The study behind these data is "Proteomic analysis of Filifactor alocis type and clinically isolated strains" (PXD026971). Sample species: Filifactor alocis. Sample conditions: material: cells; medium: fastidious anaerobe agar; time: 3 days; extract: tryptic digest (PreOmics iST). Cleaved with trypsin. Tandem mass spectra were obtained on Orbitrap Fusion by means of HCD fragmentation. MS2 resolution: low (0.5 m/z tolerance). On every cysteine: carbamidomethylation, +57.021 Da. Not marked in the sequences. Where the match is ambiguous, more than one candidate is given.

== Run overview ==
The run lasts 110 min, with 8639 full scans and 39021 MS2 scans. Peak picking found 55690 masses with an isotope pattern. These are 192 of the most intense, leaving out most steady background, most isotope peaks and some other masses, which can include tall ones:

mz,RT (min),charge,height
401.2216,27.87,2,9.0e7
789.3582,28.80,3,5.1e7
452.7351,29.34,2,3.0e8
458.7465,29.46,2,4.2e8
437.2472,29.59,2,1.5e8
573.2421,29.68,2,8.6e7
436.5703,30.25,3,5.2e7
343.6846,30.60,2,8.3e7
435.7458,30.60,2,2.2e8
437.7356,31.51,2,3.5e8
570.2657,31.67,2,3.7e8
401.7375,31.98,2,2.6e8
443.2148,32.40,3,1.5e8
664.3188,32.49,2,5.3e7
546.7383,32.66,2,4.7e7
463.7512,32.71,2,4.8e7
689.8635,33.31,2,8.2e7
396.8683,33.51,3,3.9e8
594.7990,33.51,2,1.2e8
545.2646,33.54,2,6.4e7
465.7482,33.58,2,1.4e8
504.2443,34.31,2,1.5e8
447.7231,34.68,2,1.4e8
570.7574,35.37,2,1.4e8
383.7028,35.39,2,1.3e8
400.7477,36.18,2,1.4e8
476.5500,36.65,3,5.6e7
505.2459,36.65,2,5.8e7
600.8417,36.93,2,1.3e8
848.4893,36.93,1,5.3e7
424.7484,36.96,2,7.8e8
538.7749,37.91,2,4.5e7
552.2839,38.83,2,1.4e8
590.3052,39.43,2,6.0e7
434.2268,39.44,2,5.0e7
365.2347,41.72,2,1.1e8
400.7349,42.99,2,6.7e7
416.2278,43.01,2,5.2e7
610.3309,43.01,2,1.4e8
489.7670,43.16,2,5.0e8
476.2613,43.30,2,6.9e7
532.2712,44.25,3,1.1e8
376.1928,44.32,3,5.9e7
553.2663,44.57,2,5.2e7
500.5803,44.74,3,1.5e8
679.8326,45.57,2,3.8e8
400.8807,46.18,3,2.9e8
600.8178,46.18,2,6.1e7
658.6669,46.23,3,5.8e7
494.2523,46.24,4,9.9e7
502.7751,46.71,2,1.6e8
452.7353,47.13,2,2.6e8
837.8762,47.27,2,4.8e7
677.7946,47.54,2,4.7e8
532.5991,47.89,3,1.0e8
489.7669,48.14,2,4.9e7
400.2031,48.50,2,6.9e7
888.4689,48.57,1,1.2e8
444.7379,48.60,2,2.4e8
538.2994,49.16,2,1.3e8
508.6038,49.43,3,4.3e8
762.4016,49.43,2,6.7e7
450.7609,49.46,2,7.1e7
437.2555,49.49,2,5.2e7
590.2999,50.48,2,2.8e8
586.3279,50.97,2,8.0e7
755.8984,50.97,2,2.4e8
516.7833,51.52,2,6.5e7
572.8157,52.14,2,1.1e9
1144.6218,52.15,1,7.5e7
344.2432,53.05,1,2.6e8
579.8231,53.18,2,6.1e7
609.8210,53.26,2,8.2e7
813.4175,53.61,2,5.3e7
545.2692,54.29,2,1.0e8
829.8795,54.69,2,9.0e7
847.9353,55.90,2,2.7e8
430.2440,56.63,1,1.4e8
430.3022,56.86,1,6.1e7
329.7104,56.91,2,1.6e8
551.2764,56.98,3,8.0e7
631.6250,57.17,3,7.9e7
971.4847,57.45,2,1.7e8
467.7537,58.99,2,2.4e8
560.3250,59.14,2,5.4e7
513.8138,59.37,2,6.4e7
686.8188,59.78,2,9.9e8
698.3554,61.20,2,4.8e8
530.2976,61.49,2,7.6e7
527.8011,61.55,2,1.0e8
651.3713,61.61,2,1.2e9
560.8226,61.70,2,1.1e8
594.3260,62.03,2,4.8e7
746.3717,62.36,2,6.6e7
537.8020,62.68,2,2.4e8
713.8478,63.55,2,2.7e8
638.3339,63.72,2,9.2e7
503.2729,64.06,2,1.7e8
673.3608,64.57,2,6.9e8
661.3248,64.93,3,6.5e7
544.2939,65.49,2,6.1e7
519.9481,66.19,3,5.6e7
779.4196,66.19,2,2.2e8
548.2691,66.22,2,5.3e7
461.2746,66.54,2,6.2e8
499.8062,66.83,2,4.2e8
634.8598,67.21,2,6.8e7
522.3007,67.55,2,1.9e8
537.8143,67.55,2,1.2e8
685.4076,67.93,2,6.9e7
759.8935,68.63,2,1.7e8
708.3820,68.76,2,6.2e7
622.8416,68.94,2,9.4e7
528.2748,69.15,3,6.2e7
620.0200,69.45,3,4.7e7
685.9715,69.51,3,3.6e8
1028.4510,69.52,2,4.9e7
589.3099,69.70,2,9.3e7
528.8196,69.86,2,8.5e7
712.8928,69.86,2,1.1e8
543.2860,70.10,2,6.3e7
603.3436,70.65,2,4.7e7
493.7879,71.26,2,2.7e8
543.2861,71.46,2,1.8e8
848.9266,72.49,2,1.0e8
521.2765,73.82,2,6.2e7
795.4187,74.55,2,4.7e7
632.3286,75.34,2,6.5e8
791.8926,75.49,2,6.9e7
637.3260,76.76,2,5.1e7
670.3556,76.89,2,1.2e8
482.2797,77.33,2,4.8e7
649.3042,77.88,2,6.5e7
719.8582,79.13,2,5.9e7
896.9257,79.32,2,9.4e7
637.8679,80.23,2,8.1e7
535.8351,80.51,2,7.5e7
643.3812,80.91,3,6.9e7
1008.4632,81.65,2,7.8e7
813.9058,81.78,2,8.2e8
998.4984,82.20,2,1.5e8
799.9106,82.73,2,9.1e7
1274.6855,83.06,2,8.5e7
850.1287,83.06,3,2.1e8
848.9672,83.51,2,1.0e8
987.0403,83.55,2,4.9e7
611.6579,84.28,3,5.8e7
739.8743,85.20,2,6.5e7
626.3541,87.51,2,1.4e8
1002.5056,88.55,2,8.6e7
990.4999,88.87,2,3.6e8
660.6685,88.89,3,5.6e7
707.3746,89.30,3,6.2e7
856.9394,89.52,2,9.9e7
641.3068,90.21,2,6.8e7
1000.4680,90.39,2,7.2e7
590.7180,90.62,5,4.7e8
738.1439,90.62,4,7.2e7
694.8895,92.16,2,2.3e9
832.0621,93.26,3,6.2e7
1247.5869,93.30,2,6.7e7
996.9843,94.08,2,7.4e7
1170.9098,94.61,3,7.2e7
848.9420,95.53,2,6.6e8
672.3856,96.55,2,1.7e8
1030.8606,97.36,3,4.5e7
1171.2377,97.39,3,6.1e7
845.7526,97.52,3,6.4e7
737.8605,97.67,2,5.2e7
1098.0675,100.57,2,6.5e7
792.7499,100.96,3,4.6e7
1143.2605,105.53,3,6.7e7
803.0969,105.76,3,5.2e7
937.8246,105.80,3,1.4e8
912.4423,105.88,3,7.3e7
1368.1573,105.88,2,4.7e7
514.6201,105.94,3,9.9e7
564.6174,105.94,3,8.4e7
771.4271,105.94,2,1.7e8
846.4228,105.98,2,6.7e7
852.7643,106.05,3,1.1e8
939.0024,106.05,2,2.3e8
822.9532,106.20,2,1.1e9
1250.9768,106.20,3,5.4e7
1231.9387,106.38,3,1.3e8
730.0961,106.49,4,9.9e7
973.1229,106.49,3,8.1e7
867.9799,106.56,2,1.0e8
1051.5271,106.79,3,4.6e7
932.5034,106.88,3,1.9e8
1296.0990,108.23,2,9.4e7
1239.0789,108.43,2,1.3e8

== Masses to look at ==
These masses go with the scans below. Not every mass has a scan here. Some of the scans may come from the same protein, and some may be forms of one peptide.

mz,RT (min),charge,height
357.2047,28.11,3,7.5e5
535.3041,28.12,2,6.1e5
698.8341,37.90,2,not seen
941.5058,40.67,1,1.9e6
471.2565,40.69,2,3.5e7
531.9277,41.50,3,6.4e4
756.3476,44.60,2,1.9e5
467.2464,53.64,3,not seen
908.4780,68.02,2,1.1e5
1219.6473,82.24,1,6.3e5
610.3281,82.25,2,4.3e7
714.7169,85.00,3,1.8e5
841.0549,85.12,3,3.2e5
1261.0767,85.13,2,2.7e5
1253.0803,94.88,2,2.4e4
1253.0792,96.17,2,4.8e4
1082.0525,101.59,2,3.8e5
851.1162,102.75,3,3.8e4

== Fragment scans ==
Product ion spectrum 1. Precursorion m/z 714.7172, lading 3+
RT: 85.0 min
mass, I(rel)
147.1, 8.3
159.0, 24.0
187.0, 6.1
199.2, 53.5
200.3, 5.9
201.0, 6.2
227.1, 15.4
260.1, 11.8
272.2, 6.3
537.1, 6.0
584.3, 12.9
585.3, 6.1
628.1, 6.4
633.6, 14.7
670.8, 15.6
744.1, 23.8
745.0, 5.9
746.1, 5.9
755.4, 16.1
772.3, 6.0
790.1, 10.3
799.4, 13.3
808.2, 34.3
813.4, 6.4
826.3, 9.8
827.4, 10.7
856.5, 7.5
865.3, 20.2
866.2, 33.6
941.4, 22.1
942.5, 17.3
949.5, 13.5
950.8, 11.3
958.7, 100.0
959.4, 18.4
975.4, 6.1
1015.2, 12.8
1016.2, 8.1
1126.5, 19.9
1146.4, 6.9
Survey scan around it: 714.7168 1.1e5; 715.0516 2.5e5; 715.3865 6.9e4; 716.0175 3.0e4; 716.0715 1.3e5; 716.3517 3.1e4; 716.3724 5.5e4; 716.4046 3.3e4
Sequences that fit:
- LLWDQFNVGKDAGNPNILK, probability 99%
Matched peaks: 147.1 = y1; 159.0 = W immonium; 187.0 = y3^2; 199.2 = a2; 227.1 = b2; 260.1 = y2; 537.1 = b9^2; 584.3 = y5; 585.3 = y5 isotope; 670.8 = y13^2; 744.1 = y14^2; 755.4 = y7; 799.4 = y15-NH3^2 or y15-H2O^2; 808.2 = y15^2; 826.3 = y8; 856.5 = y16-H2O^2; 865.3 = y16^2; 941.4 = y9; 949.5 = y17-H2O^2; 958.7 = y17^2; 1015.2 = y18^2; 1126.5 = y11

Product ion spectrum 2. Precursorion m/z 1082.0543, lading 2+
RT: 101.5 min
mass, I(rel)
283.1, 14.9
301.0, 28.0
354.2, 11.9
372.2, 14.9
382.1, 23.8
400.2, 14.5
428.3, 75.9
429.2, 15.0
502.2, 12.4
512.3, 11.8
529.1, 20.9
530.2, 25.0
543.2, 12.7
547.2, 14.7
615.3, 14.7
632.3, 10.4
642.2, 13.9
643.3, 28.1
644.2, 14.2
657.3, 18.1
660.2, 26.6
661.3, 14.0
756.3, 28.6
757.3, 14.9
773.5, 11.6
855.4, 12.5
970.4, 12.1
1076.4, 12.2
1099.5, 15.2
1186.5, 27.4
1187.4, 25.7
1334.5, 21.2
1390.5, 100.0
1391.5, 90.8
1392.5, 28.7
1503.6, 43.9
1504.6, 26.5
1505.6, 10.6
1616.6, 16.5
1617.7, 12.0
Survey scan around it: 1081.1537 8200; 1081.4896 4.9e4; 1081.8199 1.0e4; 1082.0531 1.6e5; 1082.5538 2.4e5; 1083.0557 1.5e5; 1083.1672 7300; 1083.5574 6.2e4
Sequences that fit: not identified

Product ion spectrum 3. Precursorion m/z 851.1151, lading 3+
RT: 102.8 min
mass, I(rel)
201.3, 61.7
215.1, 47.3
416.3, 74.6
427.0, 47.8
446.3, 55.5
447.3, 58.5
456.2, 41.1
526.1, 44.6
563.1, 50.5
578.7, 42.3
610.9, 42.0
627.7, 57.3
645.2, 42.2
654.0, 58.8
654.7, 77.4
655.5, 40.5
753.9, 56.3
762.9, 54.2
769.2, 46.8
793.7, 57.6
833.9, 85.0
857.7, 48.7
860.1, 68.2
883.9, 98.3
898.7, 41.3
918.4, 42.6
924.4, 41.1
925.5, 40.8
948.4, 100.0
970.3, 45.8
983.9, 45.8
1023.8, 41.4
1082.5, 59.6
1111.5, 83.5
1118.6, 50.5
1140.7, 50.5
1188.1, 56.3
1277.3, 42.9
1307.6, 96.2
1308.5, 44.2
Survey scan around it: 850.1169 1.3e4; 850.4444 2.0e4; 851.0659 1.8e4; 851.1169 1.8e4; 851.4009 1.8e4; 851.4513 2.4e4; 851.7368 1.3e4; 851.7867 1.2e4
Sequences that fit: no peptide assigned

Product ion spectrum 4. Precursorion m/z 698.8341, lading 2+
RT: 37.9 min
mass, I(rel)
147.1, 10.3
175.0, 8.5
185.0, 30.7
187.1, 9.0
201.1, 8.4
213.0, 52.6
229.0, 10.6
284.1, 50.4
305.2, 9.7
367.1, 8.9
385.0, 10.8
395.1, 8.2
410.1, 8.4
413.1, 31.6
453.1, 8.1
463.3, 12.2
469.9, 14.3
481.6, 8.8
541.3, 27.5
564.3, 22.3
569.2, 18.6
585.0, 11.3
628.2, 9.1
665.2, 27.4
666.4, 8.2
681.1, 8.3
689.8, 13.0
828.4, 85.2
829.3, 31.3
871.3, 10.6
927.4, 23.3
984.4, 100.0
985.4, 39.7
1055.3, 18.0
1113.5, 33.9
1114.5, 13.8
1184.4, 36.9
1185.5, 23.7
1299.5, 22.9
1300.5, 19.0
Sequences that fit:
- PDAEGVYTTGTSAK, probability 99%
Matched peaks: 147.1 = y1; 185.0 = a2; 201.1 = y2-NH3; 213.0 = b2; 284.1 = b3; 305.2 = y3; 385.0 = a4; 395.1 = b4-H2O; 413.1 = b4; 453.1 = b5-NH3; 463.3 = y5; 541.3 = a6; 564.3 = y6; 569.2 = b6; 665.2 = y7; 666.4 = y7 isotope; 689.8 = precursor-H2O^2; 828.4 = y8; 829.3 = y8 isotope; 927.4 = y9; 984.4 = y10; 985.4 = y10 isotope; 1113.5 = y11; 1114.5 = y11 isotope; 1184.4 = y12; 1185.5 = y12 isotope; 1299.5 = y13; 1300.5 = y13 isotope

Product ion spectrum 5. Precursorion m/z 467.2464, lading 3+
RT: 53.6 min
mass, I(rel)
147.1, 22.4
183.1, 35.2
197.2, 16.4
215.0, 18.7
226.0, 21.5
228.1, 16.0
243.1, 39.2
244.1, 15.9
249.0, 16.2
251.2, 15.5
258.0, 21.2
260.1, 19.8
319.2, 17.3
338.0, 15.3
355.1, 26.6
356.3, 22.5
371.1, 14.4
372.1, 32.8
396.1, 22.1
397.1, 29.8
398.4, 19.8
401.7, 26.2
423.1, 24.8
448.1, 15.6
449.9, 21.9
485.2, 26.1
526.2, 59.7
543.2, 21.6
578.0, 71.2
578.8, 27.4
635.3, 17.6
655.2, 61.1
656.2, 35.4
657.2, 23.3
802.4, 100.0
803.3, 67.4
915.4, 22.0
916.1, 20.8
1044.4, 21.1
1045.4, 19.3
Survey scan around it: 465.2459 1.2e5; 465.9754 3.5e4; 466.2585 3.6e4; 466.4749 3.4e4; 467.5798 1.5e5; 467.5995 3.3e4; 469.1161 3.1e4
Sequences that fit:
- LNQEIFEEHLK, probability 99%
Matched peaks: 147.1 = y1; 228.1 = b2; 243.1 = y2-NH3 or b4^2; 260.1 = y2; 319.2 = y5-H2O^2; 338.0 = b3-H2O; 397.1 = y3; 401.7 = y6^2; 485.2 = b4; 526.2 = y4; 578.0 = y9-H2O^2; 655.2 = y5; 802.4 = y6; 915.4 = y7; 1044.4 = y8

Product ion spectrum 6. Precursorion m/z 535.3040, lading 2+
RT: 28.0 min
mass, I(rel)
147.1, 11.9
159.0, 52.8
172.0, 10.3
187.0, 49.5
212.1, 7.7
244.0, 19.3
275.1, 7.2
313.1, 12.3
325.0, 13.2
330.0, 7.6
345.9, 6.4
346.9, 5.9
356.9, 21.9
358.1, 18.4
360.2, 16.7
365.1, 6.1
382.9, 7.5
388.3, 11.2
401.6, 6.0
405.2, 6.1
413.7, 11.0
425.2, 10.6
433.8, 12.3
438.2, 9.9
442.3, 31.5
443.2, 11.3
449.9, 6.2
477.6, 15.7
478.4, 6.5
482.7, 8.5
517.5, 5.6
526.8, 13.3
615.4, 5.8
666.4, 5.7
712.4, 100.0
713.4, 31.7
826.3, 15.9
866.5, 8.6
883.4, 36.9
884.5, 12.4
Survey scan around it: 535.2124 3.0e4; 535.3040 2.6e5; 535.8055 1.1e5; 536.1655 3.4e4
Sequences that fit:
- DAGNPNILKK, probability 99%
Matched peaks: 147.1 = y1; 159.0 = a2; 187.0 = b2; 244.0 = b3; 275.1 = y2; 330.0 = a4; 356.9 = y6^2; 358.1 = b4; 388.3 = y3; 413.7 = y7^2; 442.3 = y8^2; 477.6 = y9^2; 615.4 = y5; 712.4 = y6; 713.4 = y6 isotope; 826.3 = y7; 866.5 = y8-NH3; 883.4 = y8; 884.5 = y8 isotope

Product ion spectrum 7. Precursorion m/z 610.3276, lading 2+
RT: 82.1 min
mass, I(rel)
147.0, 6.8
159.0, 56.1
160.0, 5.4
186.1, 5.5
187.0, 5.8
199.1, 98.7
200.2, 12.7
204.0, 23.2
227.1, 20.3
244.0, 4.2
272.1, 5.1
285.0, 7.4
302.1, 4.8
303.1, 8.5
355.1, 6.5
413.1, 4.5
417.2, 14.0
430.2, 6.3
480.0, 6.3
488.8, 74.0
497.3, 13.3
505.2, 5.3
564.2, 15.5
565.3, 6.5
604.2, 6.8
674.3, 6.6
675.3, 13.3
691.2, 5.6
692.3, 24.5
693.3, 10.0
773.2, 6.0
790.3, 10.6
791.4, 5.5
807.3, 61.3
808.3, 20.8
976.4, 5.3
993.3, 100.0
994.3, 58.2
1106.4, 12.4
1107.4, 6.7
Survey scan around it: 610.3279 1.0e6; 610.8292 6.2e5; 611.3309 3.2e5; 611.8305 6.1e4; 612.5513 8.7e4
Compared with scan 1, this peptide measures about 922.49 Da lighter. The peaks in common include that scan's b2 and y1. Moved by the same mass, divided by the ion's charge: scan 1's y11 to 204.0 (y2 here), y17^2 to 497.3 (y8^2 here).
Sequences that fit:
- LLWDQFNVGK, probability 99%
Matched peaks: 147.0 = y1; 159.0 = W immonium; 186.1 = y2-H2O; 187.0 = y2-NH3; 199.1 = a2; 204.0 = y2; 227.1 = b2; 285.0 = y3-H2O; 303.1 = y3; 413.1 = b3; 417.2 = y4; 497.3 = y8^2; 564.2 = y5; 565.3 = y5 isotope; 674.3 = y6-H2O; 675.3 = y6-NH3; 692.3 = y6; 693.3 = y6 isotope; 790.3 = y7-NH3; 791.4 = y7-NH3 isotope; 807.3 = y7; 808.3 = y7 isotope; 976.4 = y8-NH3; 993.3 = y8; 994.3 = y8 isotope; 1106.4 = y9; 1107.4 = y9 isotope

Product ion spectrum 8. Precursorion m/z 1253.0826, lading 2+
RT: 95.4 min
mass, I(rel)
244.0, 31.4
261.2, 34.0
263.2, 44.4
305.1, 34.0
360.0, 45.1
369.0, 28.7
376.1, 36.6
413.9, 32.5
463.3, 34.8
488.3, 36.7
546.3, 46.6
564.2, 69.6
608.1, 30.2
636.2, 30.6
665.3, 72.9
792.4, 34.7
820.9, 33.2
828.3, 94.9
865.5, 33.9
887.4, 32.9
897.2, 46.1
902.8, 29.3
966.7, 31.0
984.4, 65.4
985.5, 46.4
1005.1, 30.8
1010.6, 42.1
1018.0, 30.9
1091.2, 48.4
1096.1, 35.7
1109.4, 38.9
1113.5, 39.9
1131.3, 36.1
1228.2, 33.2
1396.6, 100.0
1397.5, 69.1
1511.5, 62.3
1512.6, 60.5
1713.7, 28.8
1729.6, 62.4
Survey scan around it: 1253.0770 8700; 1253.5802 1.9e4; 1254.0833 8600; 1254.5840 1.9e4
Compared with scan 4, this peptide measures about 1108.50 Da heavier. The peaks in common include scan 4's y3, y5, y6, y7, y8, y10 and y11.
Sequences that fit:
- M(ox)DLFLGVAMDPDAEGVYTTGTSAK, probability 99%
Matched peaks: 305.1 = y3; 376.1 = b3; 463.3 = y5; 564.2 = y6; 636.2 = b5; 665.3 = y7; 792.4 = b7; 828.3 = y8; 984.4 = y10; 985.5 = y10 isotope; 1109.4 = b10; 1113.5 = y11; 1396.6 = y14; 1397.5 = y14 isotope; 1511.5 = y15; 1512.6 = y15 isotope; 1713.7 = y17

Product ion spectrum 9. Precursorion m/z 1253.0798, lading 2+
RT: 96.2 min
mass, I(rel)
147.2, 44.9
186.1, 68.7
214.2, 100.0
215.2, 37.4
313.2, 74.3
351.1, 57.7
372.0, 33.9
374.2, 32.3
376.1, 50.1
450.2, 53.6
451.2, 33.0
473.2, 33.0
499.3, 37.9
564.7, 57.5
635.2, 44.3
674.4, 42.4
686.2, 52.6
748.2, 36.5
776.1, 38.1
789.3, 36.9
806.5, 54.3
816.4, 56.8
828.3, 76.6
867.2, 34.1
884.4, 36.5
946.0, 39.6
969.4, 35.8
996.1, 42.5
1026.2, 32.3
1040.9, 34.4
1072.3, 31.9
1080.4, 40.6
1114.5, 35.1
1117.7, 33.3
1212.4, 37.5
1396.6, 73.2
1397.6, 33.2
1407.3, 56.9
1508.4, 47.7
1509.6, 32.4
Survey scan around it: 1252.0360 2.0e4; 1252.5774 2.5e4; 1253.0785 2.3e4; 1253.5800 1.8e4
Sequences that fit:
- M(ox)DLFLGVAMDPDAEGVYTTGTSAK, probability 30%
- MDLFLGVAM(ox)DPDAEGVYTTGTSAK, probability 25%
Matched peaks under the best match: 147.2 = y1; 376.1 = b3; 828.3 = y8; 1396.6 = y14; 1397.6 = y14 isotope

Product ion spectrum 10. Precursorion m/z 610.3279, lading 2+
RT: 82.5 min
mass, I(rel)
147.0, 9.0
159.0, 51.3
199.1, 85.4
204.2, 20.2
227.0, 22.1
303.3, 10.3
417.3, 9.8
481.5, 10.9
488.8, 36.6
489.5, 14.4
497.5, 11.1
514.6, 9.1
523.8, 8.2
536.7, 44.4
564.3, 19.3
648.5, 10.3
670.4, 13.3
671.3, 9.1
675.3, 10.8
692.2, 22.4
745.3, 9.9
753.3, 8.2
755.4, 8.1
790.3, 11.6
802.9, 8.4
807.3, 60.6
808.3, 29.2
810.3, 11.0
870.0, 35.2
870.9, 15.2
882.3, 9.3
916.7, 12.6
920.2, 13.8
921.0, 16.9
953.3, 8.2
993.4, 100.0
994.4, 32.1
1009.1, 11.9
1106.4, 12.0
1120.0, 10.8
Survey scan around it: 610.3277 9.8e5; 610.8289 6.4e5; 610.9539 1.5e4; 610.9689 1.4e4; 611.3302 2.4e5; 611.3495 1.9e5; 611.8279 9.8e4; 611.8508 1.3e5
The same precursor as scan 7 and at about the same time. The peaks in common include scan 7's b2, y1, y5, y6, y7, y8 and y9.
Sequences that fit:
- LLWDQFNVGK, probability 99%
Matched peaks: 147.0 = y1; 159.0 = W immonium; 199.1 = a2; 227.0 = b2; 564.3 = y5; 675.3 = y6-NH3; 692.2 = y6; 790.3 = y7-NH3; 807.3 = y7; 808.3 = y7 isotope; 993.4 = y8; 994.4 = y8 isotope; 1106.4 = y9

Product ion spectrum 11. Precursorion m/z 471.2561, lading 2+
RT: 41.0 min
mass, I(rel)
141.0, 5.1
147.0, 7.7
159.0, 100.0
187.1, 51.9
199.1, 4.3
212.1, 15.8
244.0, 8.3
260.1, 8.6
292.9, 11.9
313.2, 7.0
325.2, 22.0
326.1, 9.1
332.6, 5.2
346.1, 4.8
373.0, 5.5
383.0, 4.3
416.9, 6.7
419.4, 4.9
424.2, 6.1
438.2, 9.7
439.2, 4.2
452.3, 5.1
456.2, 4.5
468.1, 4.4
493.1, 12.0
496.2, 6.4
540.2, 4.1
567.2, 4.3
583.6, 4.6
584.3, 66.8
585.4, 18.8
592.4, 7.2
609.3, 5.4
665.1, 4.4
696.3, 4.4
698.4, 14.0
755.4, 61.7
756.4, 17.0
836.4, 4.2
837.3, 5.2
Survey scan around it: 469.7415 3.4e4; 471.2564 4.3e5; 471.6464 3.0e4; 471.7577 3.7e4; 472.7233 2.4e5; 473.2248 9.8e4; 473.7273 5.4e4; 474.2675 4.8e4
Compared with scan 6, this peptide measures about 128.10 Da lighter. Recurring here: that scan's b2, b3 and y1. Moved by the same mass, divided by the ion's charge: that scan's y3 to 260.1 (y2 here), y6 to 584.3 (y5 here), y6^2 to 292.9 (y5^2 here), y7 to 698.4 (y6 here), y8 to 755.4 (y7 here).
Sequences that fit:
- DAGNPNILK, probability 99%
Matched peaks: 147.0 = y1; 159.0 = a2; 187.1 = b2; 244.0 = b3; 260.1 = y2; 292.9 = y5^2; 438.2 = b5-NH3; 584.3 = y5; 585.4 = y5 isotope; 698.4 = y6; 755.4 = y7; 756.4 = y7 isotope

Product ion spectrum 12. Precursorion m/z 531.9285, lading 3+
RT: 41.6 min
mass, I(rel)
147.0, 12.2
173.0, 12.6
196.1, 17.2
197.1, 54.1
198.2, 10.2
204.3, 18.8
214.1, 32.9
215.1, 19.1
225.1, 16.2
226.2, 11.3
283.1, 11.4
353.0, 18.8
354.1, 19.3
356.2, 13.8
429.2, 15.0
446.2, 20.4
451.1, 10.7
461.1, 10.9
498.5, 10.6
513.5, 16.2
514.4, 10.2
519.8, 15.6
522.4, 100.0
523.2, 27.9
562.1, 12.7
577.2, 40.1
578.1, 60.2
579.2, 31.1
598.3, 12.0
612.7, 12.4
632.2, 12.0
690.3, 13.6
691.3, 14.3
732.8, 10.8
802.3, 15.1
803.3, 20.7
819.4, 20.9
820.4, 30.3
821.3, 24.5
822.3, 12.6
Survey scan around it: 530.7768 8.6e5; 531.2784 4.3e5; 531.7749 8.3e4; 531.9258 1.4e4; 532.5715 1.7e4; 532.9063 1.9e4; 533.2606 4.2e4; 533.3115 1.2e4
Sequences that fit: unidentified

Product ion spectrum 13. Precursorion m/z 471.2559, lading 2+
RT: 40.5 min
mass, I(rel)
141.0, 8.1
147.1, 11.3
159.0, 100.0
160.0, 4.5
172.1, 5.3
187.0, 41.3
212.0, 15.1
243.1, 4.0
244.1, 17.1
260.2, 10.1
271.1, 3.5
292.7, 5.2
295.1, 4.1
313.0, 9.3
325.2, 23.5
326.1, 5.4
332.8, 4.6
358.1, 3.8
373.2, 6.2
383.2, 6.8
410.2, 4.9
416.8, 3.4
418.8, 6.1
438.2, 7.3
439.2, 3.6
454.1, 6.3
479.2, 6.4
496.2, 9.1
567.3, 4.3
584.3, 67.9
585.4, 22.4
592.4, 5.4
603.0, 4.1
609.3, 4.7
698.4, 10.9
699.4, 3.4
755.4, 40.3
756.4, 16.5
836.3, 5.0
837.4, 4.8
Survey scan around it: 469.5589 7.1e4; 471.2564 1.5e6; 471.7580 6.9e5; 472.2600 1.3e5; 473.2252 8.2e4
Same precursor as scan 11 and at about the same time. Shared peaks include scan 11's b2, b3, y1, y2, y5, y5^2, y6 and y7.
Sequences that fit:
- DAGNPNILK, probability 99%
Matched peaks: 147.1 = y1; 159.0 = a2; 187.0 = b2; 243.1 = y2-NH3; 244.1 = b3; 260.2 = y2; 292.7 = y5^2; 358.1 = b4; 373.2 = y3; 438.2 = b5-NH3; 567.3 = y5-NH3; 584.3 = y5; 585.4 = y5 isotope; 698.4 = y6; 699.4 = y6 isotope; 755.4 = y7; 756.4 = y7 isotope

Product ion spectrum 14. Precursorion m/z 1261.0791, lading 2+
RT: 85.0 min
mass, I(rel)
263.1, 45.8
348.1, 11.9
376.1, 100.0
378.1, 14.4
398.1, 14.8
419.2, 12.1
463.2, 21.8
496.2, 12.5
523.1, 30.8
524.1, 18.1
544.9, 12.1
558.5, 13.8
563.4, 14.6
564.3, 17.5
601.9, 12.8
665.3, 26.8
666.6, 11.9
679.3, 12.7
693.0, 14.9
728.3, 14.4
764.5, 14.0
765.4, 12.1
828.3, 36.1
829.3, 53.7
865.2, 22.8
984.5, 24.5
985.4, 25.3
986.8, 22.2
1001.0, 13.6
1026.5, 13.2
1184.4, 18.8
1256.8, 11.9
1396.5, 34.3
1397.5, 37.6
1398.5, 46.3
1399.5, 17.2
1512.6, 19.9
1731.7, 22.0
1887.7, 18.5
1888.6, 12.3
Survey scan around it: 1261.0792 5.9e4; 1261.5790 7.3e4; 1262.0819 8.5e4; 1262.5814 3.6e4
Compared with scan 8, this peptide measures about 15.99 Da heavier. Shared peaks include that scan's b3, y5, y6, y7, y8, y10 and y14.
Sequences that fit:
- M(ox)DLFLGVAM(ox)DPDAEGVYTTGTSAK, probability 99%
Matched peaks: 263.1 = b2; 348.1 = a3; 376.1 = b3; 463.2 = y5; 523.1 = b4; 564.3 = y6; 665.3 = y7; 693.0 = b6; 764.5 = a7; 828.3 = y8; 865.2 = y17^2; 984.5 = y10; 1184.4 = y12; 1396.5 = y14; 1397.5 = y14 isotope

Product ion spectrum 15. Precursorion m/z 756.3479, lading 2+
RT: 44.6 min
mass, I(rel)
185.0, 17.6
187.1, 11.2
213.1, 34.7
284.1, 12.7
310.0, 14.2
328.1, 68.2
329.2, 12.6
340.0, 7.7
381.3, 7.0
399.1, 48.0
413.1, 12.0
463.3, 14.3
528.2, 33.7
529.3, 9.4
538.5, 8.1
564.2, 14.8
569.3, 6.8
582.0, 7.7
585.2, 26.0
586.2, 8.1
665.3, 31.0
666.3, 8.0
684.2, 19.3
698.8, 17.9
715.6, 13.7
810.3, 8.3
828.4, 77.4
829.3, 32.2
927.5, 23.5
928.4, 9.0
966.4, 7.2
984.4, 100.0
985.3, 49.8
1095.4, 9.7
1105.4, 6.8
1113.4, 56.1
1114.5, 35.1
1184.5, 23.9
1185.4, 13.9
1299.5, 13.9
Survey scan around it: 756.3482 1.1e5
Relative to scan 4, the neutral mass is about 115.03 Da heavier. Recurring here: that scan's y6, y7, y8, y9, y10, y11, y12 and y13. Moved by the same mass: that scan's b2 to 328.1 (b3 here), b3 to 399.1 (b4 here), b4 to 528.2 (b5 here), b6 to 684.2 (b7 here).
Sequences that fit:
- DPDAEGVYTTGTSAK, probability 99%
Matched peaks: 185.0 = a2; 213.1 = b2; 310.0 = b3-H2O; 328.1 = b3; 381.3 = b4-H2O; 399.1 = b4; 463.3 = y5; 528.2 = b5; 529.3 = b5 isotope; 564.2 = y6; 585.2 = b6; 586.2 = b6 isotope; 665.3 = y7; 684.2 = b7; 698.8 = y14^2; 810.3 = y8-H2O; 828.4 = y8; 829.3 = y8 isotope; 927.5 = y9; 928.4 = y9 isotope; 966.4 = y10-H2O; 984.4 = y10; 985.3 = y10 isotope; 1095.4 = y11-H2O; 1113.4 = y11; 1114.5 = y11 isotope; 1184.5 = y12; 1185.4 = y12 isotope; 1299.5 = y13

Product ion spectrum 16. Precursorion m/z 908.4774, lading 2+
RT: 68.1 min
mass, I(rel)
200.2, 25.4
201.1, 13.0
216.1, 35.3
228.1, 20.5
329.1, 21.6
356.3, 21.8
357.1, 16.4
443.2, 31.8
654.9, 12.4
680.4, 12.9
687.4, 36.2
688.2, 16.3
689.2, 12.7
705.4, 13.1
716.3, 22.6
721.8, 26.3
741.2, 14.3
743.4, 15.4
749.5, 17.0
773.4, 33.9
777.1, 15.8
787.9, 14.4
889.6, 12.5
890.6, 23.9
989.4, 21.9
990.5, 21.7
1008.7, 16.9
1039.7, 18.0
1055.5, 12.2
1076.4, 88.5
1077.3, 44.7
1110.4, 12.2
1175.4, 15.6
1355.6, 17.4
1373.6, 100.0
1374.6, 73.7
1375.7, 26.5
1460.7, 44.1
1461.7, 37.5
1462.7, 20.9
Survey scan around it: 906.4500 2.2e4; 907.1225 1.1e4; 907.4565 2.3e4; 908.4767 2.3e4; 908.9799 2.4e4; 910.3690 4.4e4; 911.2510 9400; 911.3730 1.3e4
Sequences that fit:
- NLQSPTVSTDGSIEIVR, probability 99%
Matched peaks: 228.1 = b2; 356.3 = b3; 443.2 = b4; 687.4 = y13^2; 716.3 = y6; 773.4 = y7; 989.4 = y9; 1076.4 = y10; 1077.3 = y10 isotope; 1175.4 = y11; 1355.6 = y13-H2O; 1373.6 = y13; 1374.6 = y13 isotope; 1460.7 = y14; 1461.7 = y14 isotope

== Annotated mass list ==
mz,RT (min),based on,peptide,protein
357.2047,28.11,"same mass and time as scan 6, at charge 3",DAGNPNILKK,Uncharacterized protein (D6GQ22)
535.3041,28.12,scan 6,DAGNPNILKK,Uncharacterized protein (D6GQ22)
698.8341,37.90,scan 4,PDAEGVYTTGTSAK,Uncharacterized protein (D6GQ22)
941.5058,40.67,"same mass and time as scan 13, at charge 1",DAGNPNILK,Uncharacterized protein (D6GQ22)
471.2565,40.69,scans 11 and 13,DAGNPNILK,Uncharacterized protein (D6GQ22)
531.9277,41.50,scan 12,unlabelled,-
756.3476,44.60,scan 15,DPDAEGVYTTGTSAK,Uncharacterized protein (D6GQ22)
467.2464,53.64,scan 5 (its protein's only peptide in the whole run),LNQEIFEEHLK,Uncharacterized protein (D6GT83) (rests on one peptide)
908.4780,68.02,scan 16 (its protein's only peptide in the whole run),NLQSPTVSTDGSIEIVR,histidine kinase (D6GQV7) (rests on one peptide)
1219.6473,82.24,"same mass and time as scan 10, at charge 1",LLWDQFNVGK,Uncharacterized protein (D6GQ22)
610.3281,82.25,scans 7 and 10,LLWDQFNVGK,Uncharacterized protein (D6GQ22)
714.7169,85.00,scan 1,LLWDQFNVGKDAGNPNILK,Uncharacterized protein (D6GQ22)
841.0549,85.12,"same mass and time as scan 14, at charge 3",M(ox)DLFLGVAM(ox)DPDAEGVYTTGTSAK,Uncharacterized protein (D6GQ22)
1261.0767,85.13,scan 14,M(ox)DLFLGVAM(ox)DPDAEGVYTTGTSAK,Uncharacterized protein (D6GQ22)
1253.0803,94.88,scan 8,M(ox)DLFLGVAMDPDAEGVYTTGTSAK,Uncharacterized protein (D6GQ22)
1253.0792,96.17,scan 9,M(ox)DLFLGVAMDPDAEGVYTTGTSAK (only a guess),"Uncharacterized protein (D6GQ22), if the peptide is right"
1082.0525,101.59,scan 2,unlabelled,-
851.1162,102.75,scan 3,unlabelled,-

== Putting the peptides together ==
- Scans 1, 4, 6, 7, 8, 10, 11, 13, 14 and 15: 7 peptides of Uncharacterized protein (HMPREF0389_00797, D6GQ22). These scans cover residues 261-284 and 304-323 of its 326 residues. Scan 9 may belong here too.